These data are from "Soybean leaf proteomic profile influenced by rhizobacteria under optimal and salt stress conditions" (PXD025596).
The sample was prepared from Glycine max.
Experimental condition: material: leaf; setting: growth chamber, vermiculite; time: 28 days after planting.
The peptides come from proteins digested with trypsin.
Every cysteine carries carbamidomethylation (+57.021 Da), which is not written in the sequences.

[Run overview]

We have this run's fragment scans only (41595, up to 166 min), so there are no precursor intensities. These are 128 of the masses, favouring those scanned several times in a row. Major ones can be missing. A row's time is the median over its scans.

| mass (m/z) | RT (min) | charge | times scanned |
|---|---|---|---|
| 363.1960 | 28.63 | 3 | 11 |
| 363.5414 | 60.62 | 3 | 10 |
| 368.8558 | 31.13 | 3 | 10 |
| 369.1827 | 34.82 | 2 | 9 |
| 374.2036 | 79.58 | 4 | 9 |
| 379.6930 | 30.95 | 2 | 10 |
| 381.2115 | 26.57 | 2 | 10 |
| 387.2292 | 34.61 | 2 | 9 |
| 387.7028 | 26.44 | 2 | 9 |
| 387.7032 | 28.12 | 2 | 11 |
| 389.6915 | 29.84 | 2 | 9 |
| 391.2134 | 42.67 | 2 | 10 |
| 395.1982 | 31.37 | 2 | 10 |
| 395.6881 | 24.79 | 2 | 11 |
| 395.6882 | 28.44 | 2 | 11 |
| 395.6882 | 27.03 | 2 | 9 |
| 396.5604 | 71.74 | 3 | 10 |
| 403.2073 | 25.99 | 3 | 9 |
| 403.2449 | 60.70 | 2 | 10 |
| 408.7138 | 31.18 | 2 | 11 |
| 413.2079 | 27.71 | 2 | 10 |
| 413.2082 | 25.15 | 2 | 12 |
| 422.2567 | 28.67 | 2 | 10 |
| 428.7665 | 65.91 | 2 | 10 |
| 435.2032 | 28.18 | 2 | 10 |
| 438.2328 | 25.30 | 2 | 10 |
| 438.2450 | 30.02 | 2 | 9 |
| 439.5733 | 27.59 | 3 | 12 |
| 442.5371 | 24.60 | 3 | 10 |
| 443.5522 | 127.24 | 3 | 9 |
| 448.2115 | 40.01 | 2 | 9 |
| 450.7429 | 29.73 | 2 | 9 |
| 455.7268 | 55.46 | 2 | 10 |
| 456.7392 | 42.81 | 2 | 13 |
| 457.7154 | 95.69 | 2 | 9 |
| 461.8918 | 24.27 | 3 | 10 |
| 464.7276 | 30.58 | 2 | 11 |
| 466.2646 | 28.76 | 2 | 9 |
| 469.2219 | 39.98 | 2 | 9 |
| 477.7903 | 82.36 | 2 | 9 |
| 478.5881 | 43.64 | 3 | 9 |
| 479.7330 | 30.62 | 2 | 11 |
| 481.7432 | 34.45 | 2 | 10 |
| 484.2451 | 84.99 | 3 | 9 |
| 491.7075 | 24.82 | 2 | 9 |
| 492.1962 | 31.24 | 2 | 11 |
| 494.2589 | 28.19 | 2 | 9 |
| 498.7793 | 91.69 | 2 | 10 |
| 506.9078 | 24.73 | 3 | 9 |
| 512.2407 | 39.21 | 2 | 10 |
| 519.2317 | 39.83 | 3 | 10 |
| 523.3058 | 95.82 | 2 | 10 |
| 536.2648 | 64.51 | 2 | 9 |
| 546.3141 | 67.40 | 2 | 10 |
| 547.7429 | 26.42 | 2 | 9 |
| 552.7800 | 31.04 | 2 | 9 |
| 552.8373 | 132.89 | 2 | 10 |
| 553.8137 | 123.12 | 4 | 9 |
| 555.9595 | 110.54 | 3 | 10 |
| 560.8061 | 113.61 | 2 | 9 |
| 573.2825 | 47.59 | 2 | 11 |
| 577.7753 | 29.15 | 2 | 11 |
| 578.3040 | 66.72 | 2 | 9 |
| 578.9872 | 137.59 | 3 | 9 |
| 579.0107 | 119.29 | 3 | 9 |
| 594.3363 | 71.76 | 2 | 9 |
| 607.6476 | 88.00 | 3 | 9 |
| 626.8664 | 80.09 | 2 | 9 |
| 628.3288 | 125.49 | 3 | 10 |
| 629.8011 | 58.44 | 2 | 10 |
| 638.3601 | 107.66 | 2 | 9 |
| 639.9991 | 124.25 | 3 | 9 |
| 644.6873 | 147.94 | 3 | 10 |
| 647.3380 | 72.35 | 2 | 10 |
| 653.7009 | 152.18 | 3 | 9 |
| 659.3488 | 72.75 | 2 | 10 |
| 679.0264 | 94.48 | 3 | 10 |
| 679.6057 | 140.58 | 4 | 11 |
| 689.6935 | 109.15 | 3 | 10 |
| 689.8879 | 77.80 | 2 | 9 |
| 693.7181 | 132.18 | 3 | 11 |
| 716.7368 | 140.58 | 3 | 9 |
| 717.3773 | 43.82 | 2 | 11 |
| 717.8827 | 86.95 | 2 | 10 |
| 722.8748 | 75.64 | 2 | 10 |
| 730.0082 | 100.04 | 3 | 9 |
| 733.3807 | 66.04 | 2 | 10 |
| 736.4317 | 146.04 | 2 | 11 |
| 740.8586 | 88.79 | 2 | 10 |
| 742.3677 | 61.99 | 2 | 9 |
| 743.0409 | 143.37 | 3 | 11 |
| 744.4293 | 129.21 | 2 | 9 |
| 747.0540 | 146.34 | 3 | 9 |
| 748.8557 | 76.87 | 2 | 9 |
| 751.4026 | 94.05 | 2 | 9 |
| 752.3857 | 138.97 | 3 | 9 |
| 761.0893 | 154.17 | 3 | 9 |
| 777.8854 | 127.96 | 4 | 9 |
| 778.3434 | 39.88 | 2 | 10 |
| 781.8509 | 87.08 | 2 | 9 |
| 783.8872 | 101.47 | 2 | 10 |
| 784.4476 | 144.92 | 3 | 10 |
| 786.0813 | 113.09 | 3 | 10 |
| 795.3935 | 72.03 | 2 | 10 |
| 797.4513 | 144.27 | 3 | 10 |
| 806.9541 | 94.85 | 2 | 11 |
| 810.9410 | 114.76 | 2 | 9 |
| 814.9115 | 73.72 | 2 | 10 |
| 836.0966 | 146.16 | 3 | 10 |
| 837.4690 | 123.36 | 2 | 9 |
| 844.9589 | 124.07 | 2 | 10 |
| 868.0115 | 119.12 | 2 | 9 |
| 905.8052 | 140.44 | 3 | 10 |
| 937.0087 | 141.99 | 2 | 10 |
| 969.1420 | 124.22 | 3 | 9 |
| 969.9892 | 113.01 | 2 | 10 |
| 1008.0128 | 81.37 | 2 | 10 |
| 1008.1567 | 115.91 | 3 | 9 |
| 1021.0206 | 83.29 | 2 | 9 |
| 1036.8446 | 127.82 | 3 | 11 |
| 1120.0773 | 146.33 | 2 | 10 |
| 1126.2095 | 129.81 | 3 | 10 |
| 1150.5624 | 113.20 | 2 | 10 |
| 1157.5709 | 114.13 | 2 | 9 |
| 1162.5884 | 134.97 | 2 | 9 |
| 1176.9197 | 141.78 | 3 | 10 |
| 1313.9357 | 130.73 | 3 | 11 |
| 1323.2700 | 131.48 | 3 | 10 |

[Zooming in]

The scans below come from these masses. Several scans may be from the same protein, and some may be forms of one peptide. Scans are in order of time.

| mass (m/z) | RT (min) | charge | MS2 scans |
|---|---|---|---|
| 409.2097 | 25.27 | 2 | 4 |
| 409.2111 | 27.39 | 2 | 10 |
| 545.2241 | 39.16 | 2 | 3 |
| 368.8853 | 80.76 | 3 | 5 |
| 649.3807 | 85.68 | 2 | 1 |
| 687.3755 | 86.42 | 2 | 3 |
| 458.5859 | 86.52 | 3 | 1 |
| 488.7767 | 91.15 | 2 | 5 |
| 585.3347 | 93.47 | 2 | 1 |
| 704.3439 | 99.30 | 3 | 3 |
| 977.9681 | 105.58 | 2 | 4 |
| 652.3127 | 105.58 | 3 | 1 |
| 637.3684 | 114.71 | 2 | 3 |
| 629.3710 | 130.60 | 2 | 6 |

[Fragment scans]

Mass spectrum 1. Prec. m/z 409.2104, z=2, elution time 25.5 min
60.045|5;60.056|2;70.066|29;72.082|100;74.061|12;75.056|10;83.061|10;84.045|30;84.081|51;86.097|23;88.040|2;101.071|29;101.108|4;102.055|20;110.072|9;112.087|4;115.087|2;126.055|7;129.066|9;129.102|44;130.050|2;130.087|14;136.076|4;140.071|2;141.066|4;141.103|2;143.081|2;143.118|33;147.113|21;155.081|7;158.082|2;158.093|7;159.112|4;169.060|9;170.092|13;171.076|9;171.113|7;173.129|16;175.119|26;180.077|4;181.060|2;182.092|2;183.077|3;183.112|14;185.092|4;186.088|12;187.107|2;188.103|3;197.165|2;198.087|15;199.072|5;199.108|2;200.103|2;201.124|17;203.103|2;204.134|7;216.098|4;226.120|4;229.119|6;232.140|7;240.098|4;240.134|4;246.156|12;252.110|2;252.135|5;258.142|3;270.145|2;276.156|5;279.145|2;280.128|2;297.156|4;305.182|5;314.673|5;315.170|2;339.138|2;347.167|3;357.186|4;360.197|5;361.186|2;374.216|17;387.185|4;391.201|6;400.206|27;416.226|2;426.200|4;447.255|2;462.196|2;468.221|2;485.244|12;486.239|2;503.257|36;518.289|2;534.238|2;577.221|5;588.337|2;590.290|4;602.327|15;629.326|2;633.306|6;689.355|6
Sequence: QSVEQAR
ID confidence: 0.99
Protein: Aminotransferase class I/classII large domain-containing protein (ALAAT2, I1J547)
Fragment annotation: 72.082 is imm V | 503.257 is y4 | 84.045 is imm E-H2O | 101.071 is a1 | 400.206 is precursor-H2O 2+ | 175.119 is y1 | 102.055 is imm E | 374.216 is y3 | 602.327 is y5 | 198.087 is b2-H2O | 485.244 is y4-H2O | 246.156 is y2 | 158.093 is y1-NH3 | 689.355 is y6 | 199.072 is b2-NH3 | 60.045 is imm S | 252.135 is y4 2+ | 112.087 is imm R-NH3 | 357.186 is y3-NH3 | 297.156 is b3-H2O | 426.200 is b4-H2O | 216.098 is b2 | 188.103 is a2 | 315.170 is b3

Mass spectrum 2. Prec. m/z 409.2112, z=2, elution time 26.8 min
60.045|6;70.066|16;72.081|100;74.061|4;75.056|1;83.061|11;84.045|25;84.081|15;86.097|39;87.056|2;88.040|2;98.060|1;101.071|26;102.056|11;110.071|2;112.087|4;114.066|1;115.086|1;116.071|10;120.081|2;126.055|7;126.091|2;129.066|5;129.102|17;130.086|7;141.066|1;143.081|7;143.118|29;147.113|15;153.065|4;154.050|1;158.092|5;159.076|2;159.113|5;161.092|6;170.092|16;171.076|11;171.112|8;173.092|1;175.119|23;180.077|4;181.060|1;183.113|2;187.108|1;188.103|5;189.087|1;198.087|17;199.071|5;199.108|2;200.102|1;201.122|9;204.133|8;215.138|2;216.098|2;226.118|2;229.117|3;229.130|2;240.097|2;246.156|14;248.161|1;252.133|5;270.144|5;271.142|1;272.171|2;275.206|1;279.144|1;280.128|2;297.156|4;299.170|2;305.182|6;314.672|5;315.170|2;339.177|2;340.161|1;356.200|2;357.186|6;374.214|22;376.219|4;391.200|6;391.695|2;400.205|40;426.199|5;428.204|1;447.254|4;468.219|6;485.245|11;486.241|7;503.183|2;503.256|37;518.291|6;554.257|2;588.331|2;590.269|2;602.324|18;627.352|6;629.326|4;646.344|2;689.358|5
Same precursor as scan 1. Recurring here: scan 1's b2, y1, y2, y3, y4, y4 2+, y5 and y6.
Sequence: QSVEQAR
ID confidence: 0.99
Protein: Aminotransferase class I/classII large domain-containing protein (ALAAT2, I1J547)
Fragment annotation: 72.081 is imm V | 400.205 is precursor-H2O 2+ | 503.256 is y4 | 101.071 is a1 | 84.045 is imm E-H2O | 175.119 is y1 | 374.214 is y3 | 602.324 is y5 | 198.087 is b2-H2O | 246.156 is y2 | 102.056 is imm E | 485.245 is y4-H2O | 201.122 is int VE-CO | 60.045 is imm S | 357.186 is y3-NH3 | 158.092 is y1-NH3 | 199.071 is b2-NH3 | 188.103 is a2 | 159.113 is int SV-CO | 689.358 is y6 | 252.133 is y4 2+ | 426.199 is b4-H2O | 112.087 is imm R-NH3 | 297.156 is b3-H2O | 229.117 is int VE | 554.257 is b5-H2O | 229.130 is y2-NH3 | 216.098 is b2 | 200.102 is int QA | 187.108 is int SV

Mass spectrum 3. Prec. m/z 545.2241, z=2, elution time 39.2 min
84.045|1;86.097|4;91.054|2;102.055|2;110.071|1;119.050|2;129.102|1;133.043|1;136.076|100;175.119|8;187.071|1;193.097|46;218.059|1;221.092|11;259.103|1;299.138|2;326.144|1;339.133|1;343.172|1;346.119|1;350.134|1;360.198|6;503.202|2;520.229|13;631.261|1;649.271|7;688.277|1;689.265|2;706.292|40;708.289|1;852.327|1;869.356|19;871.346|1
Sequence: GYYGECGQR
ID confidence: 0.99
Protein: Aminotransferase class I/classII large domain-containing protein (ALAAT2, I1J547)
Fragment annotation: 136.076 is imm Y | 193.097 is a2 | 706.292 is y6 | 869.356 is y7 | 520.229 is y4 | 221.092 is b2 | 175.119 is y1 | 649.271 is y5 | 360.198 is y3 | 503.202 is y4-NH3 | 689.265 is y6-NH3 | 102.055 is imm E | 346.119 is int CGQ | 852.327 is y7-NH3 | 343.172 is y3-NH3 | 631.261 is y5-H2O | 133.043 is imm C(cam) | 350.134 is int YGE | 187.071 is int GE | 688.277 is y6-H2O | 218.059 is int CG | 84.045 is imm E-H2O

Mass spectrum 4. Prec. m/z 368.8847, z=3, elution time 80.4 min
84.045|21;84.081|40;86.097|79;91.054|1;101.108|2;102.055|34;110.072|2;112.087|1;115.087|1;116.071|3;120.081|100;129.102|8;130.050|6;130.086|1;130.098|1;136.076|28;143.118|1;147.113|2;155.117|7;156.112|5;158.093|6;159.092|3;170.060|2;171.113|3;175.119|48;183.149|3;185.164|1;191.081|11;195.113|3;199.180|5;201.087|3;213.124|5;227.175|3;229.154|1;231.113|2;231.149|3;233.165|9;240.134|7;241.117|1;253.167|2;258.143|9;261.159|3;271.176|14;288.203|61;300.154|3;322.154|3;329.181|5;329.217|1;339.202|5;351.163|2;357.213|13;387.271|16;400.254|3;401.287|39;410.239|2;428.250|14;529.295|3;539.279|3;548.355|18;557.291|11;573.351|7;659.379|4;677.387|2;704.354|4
Sequence: KEVAEFILR
ID confidence: 0.99
Protein: Aminotransferase class I/classII large domain-containing protein (ALAAT2, I1J547)
Fragment annotation: 120.081 is imm F | 86.097 is imm L/I | 288.203 is y2 | 175.119 is y1 | 84.081 is imm K-NH3 | 401.287 is y3 | 102.055 is imm E | 84.045 is imm E-H2O | 548.355 is y4 | 428.250 is b4 | 271.176 is y2-NH3 | 357.213 is b3 | 557.291 is b5 | 258.143 is b2 | 233.165 is int FI-CO | 240.134 is b2-H2O | 158.093 is y1-NH3 | 339.202 is y5 2+ | 199.180 is int IL-CO | 704.354 is b6 | 201.087 is int AE | 400.254 is a4 | 227.175 is int IL | 261.159 is int FI | 171.113 is int VA | 300.154 is int EVA | 539.279 is b5-H2O | 529.295 is a5 | 101.108 is a1 | 410.239 is b4-H2O | 241.117 is b2-NH3 | 112.087 is imm R-NH3 | 329.217 is a3 | 143.118 is int VA-CO

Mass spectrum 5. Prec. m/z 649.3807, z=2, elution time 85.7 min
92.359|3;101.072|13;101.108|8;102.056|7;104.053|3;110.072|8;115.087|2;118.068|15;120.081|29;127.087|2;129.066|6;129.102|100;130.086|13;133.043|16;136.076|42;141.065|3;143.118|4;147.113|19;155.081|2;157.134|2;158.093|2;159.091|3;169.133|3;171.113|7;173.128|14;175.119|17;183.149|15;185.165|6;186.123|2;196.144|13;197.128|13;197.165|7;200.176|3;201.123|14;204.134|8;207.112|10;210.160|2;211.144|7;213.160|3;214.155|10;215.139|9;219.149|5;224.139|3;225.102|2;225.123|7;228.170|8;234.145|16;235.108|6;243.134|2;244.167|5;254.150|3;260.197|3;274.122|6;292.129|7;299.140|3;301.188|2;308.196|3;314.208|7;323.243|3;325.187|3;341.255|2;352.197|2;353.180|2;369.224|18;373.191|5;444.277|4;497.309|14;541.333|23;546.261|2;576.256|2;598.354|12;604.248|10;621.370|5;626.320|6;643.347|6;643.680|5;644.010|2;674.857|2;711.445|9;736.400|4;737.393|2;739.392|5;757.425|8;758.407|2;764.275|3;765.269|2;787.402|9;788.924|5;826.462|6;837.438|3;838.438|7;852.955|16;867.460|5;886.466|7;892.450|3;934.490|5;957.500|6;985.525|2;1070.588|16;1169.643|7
Sequence: KVLMDLGPPISK
ID confidence: 0.99
Protein: Aminotransferase class I/classII large domain-containing protein (ALAAT2, I1J547)
Fragment annotation: 129.102 is y1-H2O | 541.333 is y5 | 147.113 is y1 | 1070.588 is y10 | 234.145 is y2 | 130.086 is y1-NH3 | 598.354 is y6 | 711.445 is y7 | 757.425 is b7 | 101.108 is a1 | 228.170 is b2 | 211.144 is b2-NH3 | 1169.643 is y11 | 826.462 is y8 | 957.500 is y9 | 934.490 is b9-NH3 | 444.277 is y4 | 104.053 is imm M | 200.176 is a2 | 837.438 is b8-NH3 | 308.196 is int PPI | 323.243 is b3-H2O | 341.255 is b3 | 210.160 is b2-H2O

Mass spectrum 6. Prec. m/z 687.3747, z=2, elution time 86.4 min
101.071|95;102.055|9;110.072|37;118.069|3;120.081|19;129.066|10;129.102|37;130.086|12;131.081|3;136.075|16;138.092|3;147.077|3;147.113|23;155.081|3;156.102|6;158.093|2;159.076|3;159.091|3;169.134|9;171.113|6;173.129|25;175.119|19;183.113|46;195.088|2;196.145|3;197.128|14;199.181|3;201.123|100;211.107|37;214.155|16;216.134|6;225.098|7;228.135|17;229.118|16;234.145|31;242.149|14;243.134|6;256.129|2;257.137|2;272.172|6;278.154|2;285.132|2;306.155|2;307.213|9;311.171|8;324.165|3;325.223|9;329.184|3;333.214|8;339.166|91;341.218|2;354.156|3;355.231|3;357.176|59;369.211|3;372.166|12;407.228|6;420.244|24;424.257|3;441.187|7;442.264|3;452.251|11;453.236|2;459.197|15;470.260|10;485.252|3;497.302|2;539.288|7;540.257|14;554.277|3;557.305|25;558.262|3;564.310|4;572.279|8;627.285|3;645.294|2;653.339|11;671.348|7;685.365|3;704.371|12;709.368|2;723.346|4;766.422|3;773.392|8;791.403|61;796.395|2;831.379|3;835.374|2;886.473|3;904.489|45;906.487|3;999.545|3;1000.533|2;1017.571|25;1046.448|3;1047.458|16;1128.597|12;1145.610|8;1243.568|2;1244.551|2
Sequence: EVQLISFHSVSK
ID confidence: 0.99
Protein: Aminotransferase class I/classII large domain-containing protein (ALAAT2, I1J547)
Fragment annotation: 201.123 is a2 | 101.071 is imm Q | 339.166 is b3-H2O | 791.403 is y7 | 357.176 is b3 | 904.489 is y8 | 211.107 is b2-H2O | 129.102 is y1-H2O | 110.072 is imm H | 234.145 is y2 | 1017.571 is y9 | 557.305 is y5 | 420.244 is y4 | 147.113 is y1 | 120.081 is imm F | 228.135 is int VQ | 214.155 is int QL-CO | 229.118 is b2 | 459.197 is int SFHS | 242.149 is int QL | 372.166 is int SFH | 130.086 is y1-NH3 | 704.371 is y6 | 1128.597 is y10-NH3 | 452.251 is b4-H2O | 470.260 is b4 | 102.055 is a1 | 333.214 is y3 | 773.392 is y7-H2O | 225.098 is int HS | 539.288 is y5-H2O | 216.134 is y2-H2O | 564.310 is y10-H2O 2+ | 886.473 is y8-H2O | 354.156 is int SFH-H2O | 485.252 is int ISFH | 355.231 is int QLI | 324.165 is int HSV | 442.264 is a4 | 329.184 is a3 | 257.137 is int FH-CO | 285.132 is int FH | 341.218 is int VQL | 306.155 is int HSV-H2O | 453.236 is b4-NH3

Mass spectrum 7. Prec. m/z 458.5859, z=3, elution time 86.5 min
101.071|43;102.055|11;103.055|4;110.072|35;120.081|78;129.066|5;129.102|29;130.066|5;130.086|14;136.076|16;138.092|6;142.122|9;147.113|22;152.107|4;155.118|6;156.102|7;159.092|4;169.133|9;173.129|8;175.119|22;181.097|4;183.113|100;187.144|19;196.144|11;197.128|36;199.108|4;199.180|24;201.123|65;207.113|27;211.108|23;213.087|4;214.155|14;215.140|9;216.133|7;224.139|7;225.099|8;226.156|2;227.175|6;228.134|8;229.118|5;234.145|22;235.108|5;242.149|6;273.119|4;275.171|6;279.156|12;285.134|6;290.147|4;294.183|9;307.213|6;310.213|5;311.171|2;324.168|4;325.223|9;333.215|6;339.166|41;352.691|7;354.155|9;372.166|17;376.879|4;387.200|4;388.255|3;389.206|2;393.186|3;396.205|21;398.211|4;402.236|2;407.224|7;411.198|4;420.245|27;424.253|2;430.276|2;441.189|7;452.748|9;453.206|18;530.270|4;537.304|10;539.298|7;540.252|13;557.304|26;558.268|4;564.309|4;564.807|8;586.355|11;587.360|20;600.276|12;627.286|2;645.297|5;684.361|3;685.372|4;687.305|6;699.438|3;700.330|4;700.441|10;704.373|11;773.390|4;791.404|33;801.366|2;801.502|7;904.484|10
The same neutral mass as scan 6, in a different charge state and at about the same time. The peaks in common include scan 6's y1, y2, y3, y4, y5, y6, y7 and y8.
Sequence: EVQLISFHSVSK
ID confidence: 0.99
Protein: Aminotransferase class I/classII large domain-containing protein (ALAAT2, I1J547)
Fragment annotation: 120.081 is imm F | 201.123 is a2 | 101.071 is imm Q | 339.166 is b3-H2O | 110.072 is imm H | 791.404 is y7 | 129.102 is y1-H2O | 420.245 is y4 | 207.113 is int SF-CO | 557.304 is y5 | 199.180 is int LI-CO | 211.108 is b2-H2O | 147.113 is y1 | 234.145 is y2 | 396.205 is y7 2+ | 372.166 is int SFH | 214.155 is int QL-CO | 130.086 is y1-NH3 | 279.156 is y5 2+ | 704.373 is y6 | 102.055 is a1 | 904.484 is y8 | 354.155 is int SFH-H2O | 452.748 is y8 2+ | 228.134 is int VQ | 564.807 is y10-NH3 2+ | 225.099 is int HS | 352.691 is y6 2+ | 216.133 is y2-H2O | 539.298 is y5-H2O | 333.215 is y3 | 242.149 is int QL | 285.134 is int FH | 227.175 is int LI | 235.108 is int SF | 229.118 is b2 | 411.198 is int HSVS | 773.390 is y7-H2O | 564.309 is y10-H2O 2+ | 324.168 is int HSV | 387.200 is y7-H2O 2+ | 402.236 is y4-H2O
Looks chimeric with: KPVPDFSFYDR, charge 3, m/z 457.56; its peaks: 175.119 is y1 | 226.156 is b2 | 290.147 is y2 | 325.223 is b3 | 453.206 is y3 | 537.304 is b5 | 600.276 is y4 | 687.305 is y5

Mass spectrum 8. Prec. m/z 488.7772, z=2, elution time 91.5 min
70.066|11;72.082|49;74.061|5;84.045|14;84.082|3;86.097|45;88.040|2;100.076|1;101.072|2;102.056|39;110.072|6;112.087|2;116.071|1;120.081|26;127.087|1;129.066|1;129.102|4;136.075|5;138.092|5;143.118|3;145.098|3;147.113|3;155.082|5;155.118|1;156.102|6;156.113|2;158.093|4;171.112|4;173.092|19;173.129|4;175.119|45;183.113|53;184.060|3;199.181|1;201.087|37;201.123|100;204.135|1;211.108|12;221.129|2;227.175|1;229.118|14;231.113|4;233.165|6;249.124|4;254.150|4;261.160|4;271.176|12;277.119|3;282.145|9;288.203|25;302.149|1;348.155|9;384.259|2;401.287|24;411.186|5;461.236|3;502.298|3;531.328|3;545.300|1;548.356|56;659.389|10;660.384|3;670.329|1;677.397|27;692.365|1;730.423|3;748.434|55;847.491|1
Compared with scan 4, the neutral mass is about 128.09 Da lighter. Shared peaks include scan 4's y1, y2, y3 and y4. Shifted by that mass: scan 4's b3 to 229.118 (b2 here).
Sequence: EVAEFILR
ID confidence: 0.99
Protein: Aminotransferase class I/classII large domain-containing protein (ALAAT2, I1J547)
Fragment annotation: 201.123 is a2 | 548.356 is y4 | 748.434 is y6 | 72.082 is imm V | 86.097 is imm L/I | 175.119 is y1 | 102.056 is a1 | 201.087 is int AE | 677.397 is y5 | 120.081 is imm F | 288.203 is y2 | 401.287 is y3 | 173.092 is int AE-CO | 229.118 is b2 | 84.045 is imm E-H2O | 271.176 is y2-NH3 | 211.108 is b2-H2O | 659.389 is y5-H2O | 282.145 is b3-H2O | 348.155 is int AEF | 233.165 is int FI-CO | 411.186 is b4-H2O | 261.160 is int FI | 171.112 is int VA | 249.124 is int EF-CO | 158.093 is y1-NH3 | 277.119 is int EF | 143.118 is int VA-CO | 461.236 is int AEFI | 531.328 is y4-NH3 | 730.423 is y6-H2O | 112.087 is imm R-NH3 | 384.259 is y3-NH3 | 227.175 is int IL | 199.181 is int IL-CO

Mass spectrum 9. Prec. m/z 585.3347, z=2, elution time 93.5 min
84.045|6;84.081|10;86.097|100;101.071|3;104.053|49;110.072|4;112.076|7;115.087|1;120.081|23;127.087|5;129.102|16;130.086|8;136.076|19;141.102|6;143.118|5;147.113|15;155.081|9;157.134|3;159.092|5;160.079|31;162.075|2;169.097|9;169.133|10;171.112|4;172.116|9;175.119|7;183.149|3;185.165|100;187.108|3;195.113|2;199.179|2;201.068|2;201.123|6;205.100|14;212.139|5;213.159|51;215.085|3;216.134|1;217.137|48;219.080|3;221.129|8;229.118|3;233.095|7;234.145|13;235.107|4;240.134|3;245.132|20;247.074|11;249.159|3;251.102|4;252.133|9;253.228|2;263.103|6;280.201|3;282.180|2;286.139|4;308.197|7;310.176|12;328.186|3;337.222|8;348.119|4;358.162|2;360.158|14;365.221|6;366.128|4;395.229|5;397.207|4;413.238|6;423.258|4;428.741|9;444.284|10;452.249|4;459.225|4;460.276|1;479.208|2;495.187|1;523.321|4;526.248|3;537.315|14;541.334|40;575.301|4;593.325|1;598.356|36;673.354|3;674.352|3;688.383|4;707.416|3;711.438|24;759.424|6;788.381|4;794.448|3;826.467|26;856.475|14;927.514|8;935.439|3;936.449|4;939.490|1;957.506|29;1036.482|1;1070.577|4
Relative to scan 5, the neutral mass is about 128.09 Da lighter. Recurring here: scan 5's y1, y2, y4, y5, y6, y7, y8 and y9. Shifted by that mass: that scan's b3 to 213.159 (b2 here).
Sequence: VLMDLGPPISK
ID confidence: 0.99
Protein: Aminotransferase class I/classII large domain-containing protein (ALAAT2, I1J547)
Fragment annotation: 86.097 is imm L/I | 185.165 is a2 | 213.159 is b2 | 104.053 is imm M | 541.334 is y5 | 598.356 is y6 | 957.506 is y9 | 826.467 is y8 | 711.438 is y7 | 129.102 is y1-H2O | 147.113 is y1 | 360.158 is int LMD | 234.145 is y2 | 247.074 is int MD | 84.081 is imm K-NH3 | 444.284 is y4 | 252.133 is int GPP | 155.081 is int GP | 130.086 is y1-NH3 | 308.197 is int PPI | 365.221 is int LGPP | 201.123 is int IS | 127.087 is int GP-CO | 143.118 is int LG-CO | 395.229 is int PPIS | 523.321 is y5-H2O | 459.225 is b4 | 286.139 is int DLG | 171.112 is int LG | 229.118 is int DL | 219.080 is int MD-CO | 195.113 is int PP | 216.134 is y2-H2O | 939.490 is y9-H2O
Looks chimeric with: MIAPAIDELAK, charge 2, m/z 586.32; its peaks: 245.132 is b2 | 460.276 is y4 | 575.301 is y5 | 688.383 is y6 | 759.424 is y7 | 856.475 is y8 | 927.514 is y9

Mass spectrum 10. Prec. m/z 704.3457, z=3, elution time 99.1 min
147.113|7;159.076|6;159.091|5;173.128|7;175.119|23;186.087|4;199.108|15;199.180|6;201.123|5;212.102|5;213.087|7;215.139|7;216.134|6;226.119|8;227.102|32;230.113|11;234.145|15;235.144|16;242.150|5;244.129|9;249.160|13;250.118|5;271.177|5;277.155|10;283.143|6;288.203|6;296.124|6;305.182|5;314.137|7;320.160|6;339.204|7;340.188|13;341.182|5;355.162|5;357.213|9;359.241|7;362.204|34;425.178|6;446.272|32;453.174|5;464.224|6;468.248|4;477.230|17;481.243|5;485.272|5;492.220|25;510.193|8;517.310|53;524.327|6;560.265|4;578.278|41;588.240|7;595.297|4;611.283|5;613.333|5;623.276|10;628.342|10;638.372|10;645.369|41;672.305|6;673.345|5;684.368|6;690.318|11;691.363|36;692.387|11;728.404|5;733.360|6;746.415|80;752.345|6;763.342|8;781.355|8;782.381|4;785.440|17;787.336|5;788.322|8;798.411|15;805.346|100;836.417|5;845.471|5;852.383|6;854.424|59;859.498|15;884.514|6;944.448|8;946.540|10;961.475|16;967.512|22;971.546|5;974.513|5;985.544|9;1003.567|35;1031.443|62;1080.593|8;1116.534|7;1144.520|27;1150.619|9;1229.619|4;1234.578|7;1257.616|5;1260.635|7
Sequence: RDGYPTDPELIYLTDGASK
ID confidence: 0.99
Protein: Aminotransferase class I/classII large domain-containing protein (ALAAT2, I1J547)
Fragment annotation: 805.346 is b7 | 1031.443 is b9 | 854.424 is y8 | 578.278 is y6 | 691.363 is y7 | 362.204 is y4 | 1144.520 is b10 | 492.220 is b4 | 967.512 is y9 | 477.230 is y5 | 234.145 is y2 | 340.188 is int PEL | 230.113 is y5-H2O 2+ | 690.318 is b6 | 1080.593 is y10 | 788.322 is b7-NH3 | 1116.534 is a10 | 147.113 is y1 | 314.137 is int PTD | 216.134 is y2-H2O | 672.305 is b6-H2O | 296.124 is int PTD-H2O | 464.224 is a4 | 1257.616 is b11 | 305.182 is y3 | 836.417 is y8-H2O | 673.345 is y7-H2O | 787.336 is b7-H2O | 560.265 is y6-H2O | 1229.619 is a11
Looks chimeric with: DKIQQANYFGSLTQASAIR, charge 3, m/z 704.37; its peaks: 175.119 is y1 | 244.129 is b2 | 288.203 is y2 | 357.213 is b3 | 359.241 is y3 | 446.272 is y4 | 485.272 is b4 | 517.310 is y5 | 613.333 is b5 | 645.369 is y6 | 684.368 is b6 | 746.415 is y7 | 798.411 is b7 | 859.498 is y8 | 961.475 is b8 | 1150.619 is y11

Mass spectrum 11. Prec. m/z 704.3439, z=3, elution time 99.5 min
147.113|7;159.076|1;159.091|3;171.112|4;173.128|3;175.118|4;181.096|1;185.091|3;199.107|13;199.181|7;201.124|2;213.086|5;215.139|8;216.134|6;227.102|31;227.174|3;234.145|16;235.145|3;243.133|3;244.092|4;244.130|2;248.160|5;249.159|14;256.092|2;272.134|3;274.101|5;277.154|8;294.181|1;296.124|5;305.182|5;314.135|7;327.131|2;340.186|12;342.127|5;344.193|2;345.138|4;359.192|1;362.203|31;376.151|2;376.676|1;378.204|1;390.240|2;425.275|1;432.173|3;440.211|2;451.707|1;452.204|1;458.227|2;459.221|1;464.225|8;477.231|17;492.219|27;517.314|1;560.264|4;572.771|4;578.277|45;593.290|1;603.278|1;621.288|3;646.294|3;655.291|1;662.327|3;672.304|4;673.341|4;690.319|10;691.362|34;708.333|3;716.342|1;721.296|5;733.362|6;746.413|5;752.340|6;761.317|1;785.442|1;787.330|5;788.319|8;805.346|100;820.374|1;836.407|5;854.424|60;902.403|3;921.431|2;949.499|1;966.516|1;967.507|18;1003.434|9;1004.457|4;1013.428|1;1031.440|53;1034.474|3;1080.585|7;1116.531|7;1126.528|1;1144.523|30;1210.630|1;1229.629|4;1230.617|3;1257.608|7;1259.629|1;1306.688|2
Same precursor as scan 10 and at about the same time. Shared peaks include scan 10's y3, y4, y5, y6, y7, y8, y9 and y10.
Sequence: RDGYPTDPELIYLTDGASK
ID confidence: 0.90
Protein: Aminotransferase class I/classII large domain-containing protein (ALAAT2, I1J547)
Fragment annotation: 805.346 is b7 | 854.424 is y8 | 1031.440 is b9 | 578.277 is y6 | 691.362 is y7 | 362.203 is y4 | 227.102 is int PE | 1144.523 is b10 | 492.219 is b4 | 967.507 is y9 | 477.231 is y5 | 234.145 is y2 | 249.159 is int IY-CO | 199.107 is int PT | 340.186 is int PEL | 690.319 is b6 | 464.225 is a4 | 277.154 is int IY | 788.319 is b7-NH3 | 215.139 is int LT | 147.113 is y1 | 199.181 is int LI-CO | 1080.585 is y10 | 1116.531 is a10 | 314.135 is int PTD | 1257.608 is b11 | 216.134 is y2-H2O | 213.086 is int DP | 836.407 is y8-H2O | 342.127 is int DPE | 787.330 is b7-H2O | 274.101 is int TDG | 296.124 is int PTD-H2O | 305.182 is y3 | 560.264 is y6-H2O | 672.304 is b6-H2O | 345.138 is int TDGA | 572.771 is b10 2+ | 244.092 is int DGA | 171.112 is int PT-CO | 243.133 is int EL | 272.134 is b2 | 185.091 is int DP-CO | 235.145 is y2 iso1 | 902.403 is b8 | 662.327 is a6 | 227.174 is int LI | 344.193 is y4-H2O | 256.092 is int TDG-H2O | 1306.688 is y12 | 390.240 is int LIY | 181.096 is int PT-H2O | 159.076 is int AS | 452.204 is b8 2+ iso1 | 949.499 is y9-H2O | 1013.428 is b9-H2O | 451.707 is b8 2+ | 459.221 is y5-H2O | 378.204 is int YLT

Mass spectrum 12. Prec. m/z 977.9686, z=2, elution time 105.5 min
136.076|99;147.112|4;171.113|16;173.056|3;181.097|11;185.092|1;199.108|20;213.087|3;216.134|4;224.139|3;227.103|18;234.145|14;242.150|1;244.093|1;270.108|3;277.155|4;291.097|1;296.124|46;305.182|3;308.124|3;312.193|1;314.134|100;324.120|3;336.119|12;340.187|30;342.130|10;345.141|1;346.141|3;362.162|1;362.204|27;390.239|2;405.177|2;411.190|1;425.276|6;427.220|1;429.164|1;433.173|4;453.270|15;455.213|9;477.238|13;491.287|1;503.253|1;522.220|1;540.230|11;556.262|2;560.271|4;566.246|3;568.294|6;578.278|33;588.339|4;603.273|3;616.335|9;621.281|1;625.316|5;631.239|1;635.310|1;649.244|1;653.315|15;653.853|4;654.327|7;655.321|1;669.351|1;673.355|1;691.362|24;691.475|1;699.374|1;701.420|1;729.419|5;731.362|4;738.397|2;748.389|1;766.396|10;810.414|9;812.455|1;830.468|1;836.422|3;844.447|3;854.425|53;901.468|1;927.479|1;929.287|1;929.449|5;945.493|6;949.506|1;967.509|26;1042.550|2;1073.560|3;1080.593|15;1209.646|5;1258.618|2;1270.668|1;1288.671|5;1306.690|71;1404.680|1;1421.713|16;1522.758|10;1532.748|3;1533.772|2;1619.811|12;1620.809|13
Compared with scan 11, this peptide measures about 156.09 Da lighter. Recurring here: scan 11's y3, y4, y6, y7, y8, y9, y10 and y12. Shifted by that mass: that scan's b7 to 649.244 (b6 here).
Sequence: DGYPTDPELIYLTDGASK
ID confidence: 0.99
Protein: Aminotransferase class I/classII large domain-containing protein (ALAAT2, I1J547)
Fragment annotation: 314.134 is int PTD | 136.076 is imm Y | 1306.690 is y12 | 854.425 is y8 | 296.124 is int PTD-H2O | 578.278 is y6 | 340.187 is int PEL | 362.204 is y4 | 967.509 is y9 | 691.362 is y7 | 199.108 is int PT | 227.103 is int PE | 1421.713 is y13 | 171.113 is int PT-CO | 1080.593 is y10 | 453.270 is int PELI | 653.315 is int PTDPEL | 234.145 is y2 | 1620.809 is y15 iso1 | 1619.811 is y15 | 336.119 is b3 | 181.097 is int PT-H2O | 540.230 is int PTDPE | 342.130 is int DPE | 1522.758 is y14 | 616.335 is int PELIY | 455.213 is int DPEL | 810.414 is y15 2+ | 729.419 is int PELIYL | 1209.646 is y11 | 1288.671 is y12-H2O | 560.271 is y6-H2O | 277.155 is int IY | 147.112 is y1 | 653.853 is y12 2+ | 216.134 is y2-H2O | 433.173 is b4 | 836.422 is y8-H2O | 173.056 is b2 | 305.182 is y3 | 213.087 is int DP | 308.124 is a3 | 324.120 is int DPE-H2O | 405.177 is a4 | 390.239 is int LIY | 631.239 is b6-H2O | 491.287 is int IYLT | 185.092 is int DP-CO | 1404.680 is y13-NH3 | 244.093 is int DGA | 649.244 is b6 | 345.141 is int TDGA | 673.355 is y7-H2O | 949.506 is y9-H2O | 411.190 is int PTDP

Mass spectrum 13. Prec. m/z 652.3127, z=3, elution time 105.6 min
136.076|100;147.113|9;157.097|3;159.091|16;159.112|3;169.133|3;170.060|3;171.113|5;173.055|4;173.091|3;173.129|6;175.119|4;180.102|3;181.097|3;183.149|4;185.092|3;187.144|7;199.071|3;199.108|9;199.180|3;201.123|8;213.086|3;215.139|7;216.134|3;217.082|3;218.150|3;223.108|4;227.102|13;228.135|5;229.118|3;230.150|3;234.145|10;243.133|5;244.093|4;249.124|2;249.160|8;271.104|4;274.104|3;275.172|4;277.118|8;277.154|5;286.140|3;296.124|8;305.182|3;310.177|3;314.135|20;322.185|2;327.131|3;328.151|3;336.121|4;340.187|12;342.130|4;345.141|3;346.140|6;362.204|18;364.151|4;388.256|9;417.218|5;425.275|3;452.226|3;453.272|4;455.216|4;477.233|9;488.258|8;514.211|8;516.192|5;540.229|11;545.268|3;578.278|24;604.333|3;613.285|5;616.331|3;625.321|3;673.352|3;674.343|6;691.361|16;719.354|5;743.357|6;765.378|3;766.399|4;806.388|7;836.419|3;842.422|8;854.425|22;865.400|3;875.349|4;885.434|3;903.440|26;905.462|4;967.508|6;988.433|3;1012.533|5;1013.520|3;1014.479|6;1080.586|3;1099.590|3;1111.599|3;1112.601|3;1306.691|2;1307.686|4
Same neutral mass as scan 12, in a different charge state and at about the same time. Shared peaks include that scan's y3, y4, y6, y7, y8, y9, y10 and y12.
Sequence: DGYPTDPELIYLTDGASK
ID confidence: 0.99
Protein: Aminotransferase class I/classII large domain-containing protein (ALAAT2, I1J547)
Fragment annotation: 136.076 is imm Y | 578.278 is y6 | 854.425 is y8 | 314.135 is int PTD | 362.204 is y4 | 691.361 is y7 | 340.187 is int PEL | 540.229 is int PTDPE | 234.145 is y2 | 477.233 is y5 | 147.113 is y1 | 296.124 is int PTD-H2O | 967.508 is y9 | 674.343 is y7-NH3 | 244.093 is int DGA | 342.130 is int DPE | 336.121 is b3 | 453.272 is int PELI | 875.349 is b8 | 173.055 is b2 | 455.216 is int DPEL | 1080.586 is y10 | 173.091 is y4-NH3 2+ | 836.419 is y8-H2O | 345.141 is int TDGA | 216.134 is y2-H2O | 274.104 is int TDG | 616.331 is int PELIY | 673.352 is y7-H2O | 988.433 is b9 | 305.182 is y3 | 1306.691 is y12
Looks chimeric with: TKPETGEVIGVFESVQPSDTDLGAK, charge 4, m/z 651.83; its peaks: 218.150 is y2 | 230.150 is b2 | 275.172 is y3 | 388.256 is y4 | 604.333 is y6 | 719.354 is y7 | 743.357 is b7 | 806.388 is y8 | 842.422 is b8 | 903.440 is y9 | 1012.533 is b10 | 1111.599 is b11

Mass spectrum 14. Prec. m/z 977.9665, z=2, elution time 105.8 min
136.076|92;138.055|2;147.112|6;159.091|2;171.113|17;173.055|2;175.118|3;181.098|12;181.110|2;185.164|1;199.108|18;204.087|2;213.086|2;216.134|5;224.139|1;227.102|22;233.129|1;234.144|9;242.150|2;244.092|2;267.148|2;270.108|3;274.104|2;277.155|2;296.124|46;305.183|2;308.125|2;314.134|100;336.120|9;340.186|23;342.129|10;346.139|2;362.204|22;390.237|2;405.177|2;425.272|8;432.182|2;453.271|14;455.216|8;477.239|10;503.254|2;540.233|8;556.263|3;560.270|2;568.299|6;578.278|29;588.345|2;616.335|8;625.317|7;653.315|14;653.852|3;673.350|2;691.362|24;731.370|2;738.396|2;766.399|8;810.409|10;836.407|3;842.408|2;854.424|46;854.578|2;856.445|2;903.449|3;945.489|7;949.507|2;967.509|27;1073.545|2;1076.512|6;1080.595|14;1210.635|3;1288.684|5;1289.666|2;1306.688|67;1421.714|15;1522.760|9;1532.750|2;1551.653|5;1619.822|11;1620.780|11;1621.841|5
Same neutral mass as scan 13, in a different charge state and at about the same time. Recurring here: scan 13's y3, y4, y6, y7, y8, y9, y10 and y12.
Sequence: DGYPTDPELIYLTDGASK
ID confidence: 0.99
Protein: Aminotransferase class I/classII large domain-containing protein (ALAAT2, I1J547)
Fragment annotation: 314.134 is int PTD | 136.076 is imm Y | 1306.688 is y12 | 854.424 is y8 | 296.124 is int PTD-H2O | 578.278 is y6 | 967.509 is y9 | 691.362 is y7 | 340.186 is int PEL | 362.204 is y4 | 227.102 is int PE | 199.108 is int PT | 171.113 is int PT-CO | 1421.714 is y13 | 653.315 is int PTDPEL | 1080.595 is y10 | 453.271 is int PELI | 181.098 is int PT-H2O | 1619.822 is y15 | 810.409 is y15 2+ | 342.129 is int DPE | 336.120 is b3 | 234.144 is y2 | 1522.760 is y14 | 455.216 is int DPEL | 540.233 is int PTDPE | 616.335 is int PELIY | 147.112 is y1 | 216.134 is y2-H2O | 1288.684 is y12-H2O | 836.407 is y8-H2O | 653.852 is y12 2+ | 308.125 is a3 | 1289.666 is y12-NH3 | 305.183 is y3 | 673.350 is y7-H2O | 949.507 is y9-H2O | 213.086 is int DP | 274.104 is int TDG | 390.237 is int LIY | 173.055 is b2 | 277.155 is int IY | 560.270 is y6-H2O | 244.092 is int DGA

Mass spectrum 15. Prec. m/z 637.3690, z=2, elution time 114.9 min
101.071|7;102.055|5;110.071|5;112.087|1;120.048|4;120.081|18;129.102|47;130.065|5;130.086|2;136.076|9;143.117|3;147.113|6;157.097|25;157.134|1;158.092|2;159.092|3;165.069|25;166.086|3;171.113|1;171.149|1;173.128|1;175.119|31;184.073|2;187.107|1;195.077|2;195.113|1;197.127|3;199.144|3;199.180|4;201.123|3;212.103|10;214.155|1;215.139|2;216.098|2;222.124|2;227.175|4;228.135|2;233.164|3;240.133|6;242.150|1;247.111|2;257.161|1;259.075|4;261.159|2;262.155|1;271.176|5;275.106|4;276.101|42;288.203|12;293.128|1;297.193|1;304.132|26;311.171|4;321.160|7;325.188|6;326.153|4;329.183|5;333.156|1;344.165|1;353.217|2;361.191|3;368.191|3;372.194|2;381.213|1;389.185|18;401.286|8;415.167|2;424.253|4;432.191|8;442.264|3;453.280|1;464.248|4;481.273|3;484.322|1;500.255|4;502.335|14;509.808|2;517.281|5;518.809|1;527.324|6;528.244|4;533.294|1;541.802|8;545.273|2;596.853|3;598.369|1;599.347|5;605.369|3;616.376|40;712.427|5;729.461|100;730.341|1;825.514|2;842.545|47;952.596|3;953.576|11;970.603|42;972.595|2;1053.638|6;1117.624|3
Sequence: GVM[Oxidation]QILNTIIR
ID confidence: 0.99
Protein: Aminotransferase class I/classII large domain-containing protein (ALAAT2, I1J547)
Fragment annotation: 729.461 is y6 | 842.545 is y7 | 129.102 is a2 | 276.101 is int M[Oxidation]Q | 970.603 is y8 | 616.376 is y5 | 175.119 is y1 | 304.132 is b3 | 157.097 is b2 | 389.185 is int M[Oxidation]QI | 502.335 is y4 | 288.203 is y2 | 953.576 is y8-NH3 | 432.191 is b4 | 401.286 is y3 | 101.071 is imm Q | 1053.638 is y9-CH4SO | 240.133 is b3-CH4SO | 329.183 is int LNT | 271.176 is y2-NH3 | 599.347 is y5-NH3 | 517.281 is a5 | 199.180 is int IL-CO | 528.244 is b5-NH3 | 311.171 is int LNT-H2O | 227.175 is int IL | 197.127 is int TI-H2O | 442.264 is int ILNT | 952.596 is y8-H2O | 368.191 is b4-CH4SO | 605.369 is precursor-CH4SO 2+ | 481.273 is b5-CH4SO | 228.135 is int LN | 825.514 is y7-NH3 | 247.111 is int VM[Oxidation] | 545.273 is b5 | 415.167 is b4-NH3 | 158.092 is y1-NH3 | 215.139 is int TI | 216.098 is int NT | 242.150 is int QI | 214.155 is int QI-CO | 484.322 is y4-H2O | 598.369 is y5-H2O | 112.087 is imm R-NH3

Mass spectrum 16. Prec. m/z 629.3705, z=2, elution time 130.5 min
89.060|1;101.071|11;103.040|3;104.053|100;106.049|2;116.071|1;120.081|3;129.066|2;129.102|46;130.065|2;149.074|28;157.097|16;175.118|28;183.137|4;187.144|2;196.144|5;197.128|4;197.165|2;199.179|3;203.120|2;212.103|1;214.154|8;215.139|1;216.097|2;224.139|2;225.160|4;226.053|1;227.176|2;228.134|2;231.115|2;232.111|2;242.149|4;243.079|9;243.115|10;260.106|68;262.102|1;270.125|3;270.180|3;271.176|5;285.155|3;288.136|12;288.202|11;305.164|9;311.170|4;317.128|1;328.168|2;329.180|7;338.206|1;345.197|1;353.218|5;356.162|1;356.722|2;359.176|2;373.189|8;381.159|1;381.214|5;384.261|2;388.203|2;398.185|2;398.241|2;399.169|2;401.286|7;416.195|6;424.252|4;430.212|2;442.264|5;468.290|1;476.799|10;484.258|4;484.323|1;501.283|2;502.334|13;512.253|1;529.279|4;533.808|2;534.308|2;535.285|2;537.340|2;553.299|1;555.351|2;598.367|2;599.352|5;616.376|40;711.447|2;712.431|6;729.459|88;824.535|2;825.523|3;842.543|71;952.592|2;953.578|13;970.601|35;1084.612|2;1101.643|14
Against scan 15, the neutral mass is about 16.00 Da lighter. The peaks in common include that scan's y1, y2, y3, y4, y5, y6, y7 and y8. Moved by the same mass: that scan's b3 to 288.136, b4 to 416.195, b5 to 529.279.
Sequence: GVMQILNTIIR
ID confidence: 0.99
Protein: Aminotransferase class I/classII large domain-containing protein (ALAAT2, I1J547)
Fragment annotation: 104.053 is imm M | 729.459 is y6 | 842.543 is y7 | 260.106 is int MQ | 129.102 is a2 | 616.376 is y5 | 970.601 is y8 | 175.118 is y1 | 157.097 is b2 | 1101.643 is y9 | 502.334 is y4 | 953.578 is y8-NH3 | 288.136 is b3 | 101.071 is imm Q | 288.202 is y2 | 476.799 is y8-H2O 2+ | 373.189 is int MQI | 214.154 is int QI-CO | 329.180 is int LNT | 401.286 is y3 | 416.195 is b4 | 712.431 is y6-NH3 | 599.352 is y5-NH3 | 271.176 is y2-NH3 | 442.264 is int ILNT | 242.149 is int QI | 197.128 is int TI-H2O | 529.279 is b5 | 311.170 is int LNT-H2O | 825.523 is y7-NH3 | 199.179 is int IL-CO | 270.125 is b3-H2O | 501.283 is a5 | 203.120 is int VM-CO | 227.176 is int IL | 952.592 is y8-H2O | 216.097 is int NT | 711.447 is y6-H2O | 232.111 is int MQ-CO | 1084.612 is y9-NH3 | 228.134 is int LN | 598.367 is y5-H2O | 187.144 is int TI-CO | 399.169 is b4-NH3 | 359.176 is int VMQ | 398.185 is b4-H2O | 384.261 is y3-NH3 | 388.203 is a4 | 824.535 is y7-H2O | 356.722 is y6-NH3 2+ | 231.115 is int VM | 215.139 is int TI | 512.253 is b5-NH3 | 484.323 is y4-H2O

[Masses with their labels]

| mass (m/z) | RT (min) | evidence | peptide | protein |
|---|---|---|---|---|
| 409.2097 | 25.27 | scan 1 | QSVEQAR | ALAAT2 |
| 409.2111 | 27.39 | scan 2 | QSVEQAR | ALAAT2 |
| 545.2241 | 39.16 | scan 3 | GYYGECGQR | ALAAT2 |
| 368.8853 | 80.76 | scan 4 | KEVAEFILR | ALAAT2 |
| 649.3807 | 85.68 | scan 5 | KVLMDLGPPISK | ALAAT2 |
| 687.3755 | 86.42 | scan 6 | EVQLISFHSVSK | ALAAT2 |
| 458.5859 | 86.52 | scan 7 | EVQLISFHSVSK | ALAAT2 |
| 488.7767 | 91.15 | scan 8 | EVAEFILR | ALAAT2 |
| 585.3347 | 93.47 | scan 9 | VLMDLGPPISK | ALAAT2 |
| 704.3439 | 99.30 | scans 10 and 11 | RDGYPTDPELIYLTDGASK | ALAAT2 |
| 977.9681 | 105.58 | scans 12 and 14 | DGYPTDPELIYLTDGASK | ALAAT2 |
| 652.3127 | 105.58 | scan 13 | DGYPTDPELIYLTDGASK | ALAAT2 |
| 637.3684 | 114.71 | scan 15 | GVM[Oxidation]QILNTIIR | ALAAT2 |
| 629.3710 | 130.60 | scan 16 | GVMQILNTIIR | ALAAT2 |

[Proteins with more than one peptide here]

- Scans 1, 2, 3, 4, 5, 6, 7, 8, 9, 10, 11, 12, 13, 14, 15 and 16: 10 peptides of Aminotransferase class I/classII large domain-containing protein (ALAAT2, I1J547). These scans cover residues 114-152, 199-205 and 268-300 of its 481 residues.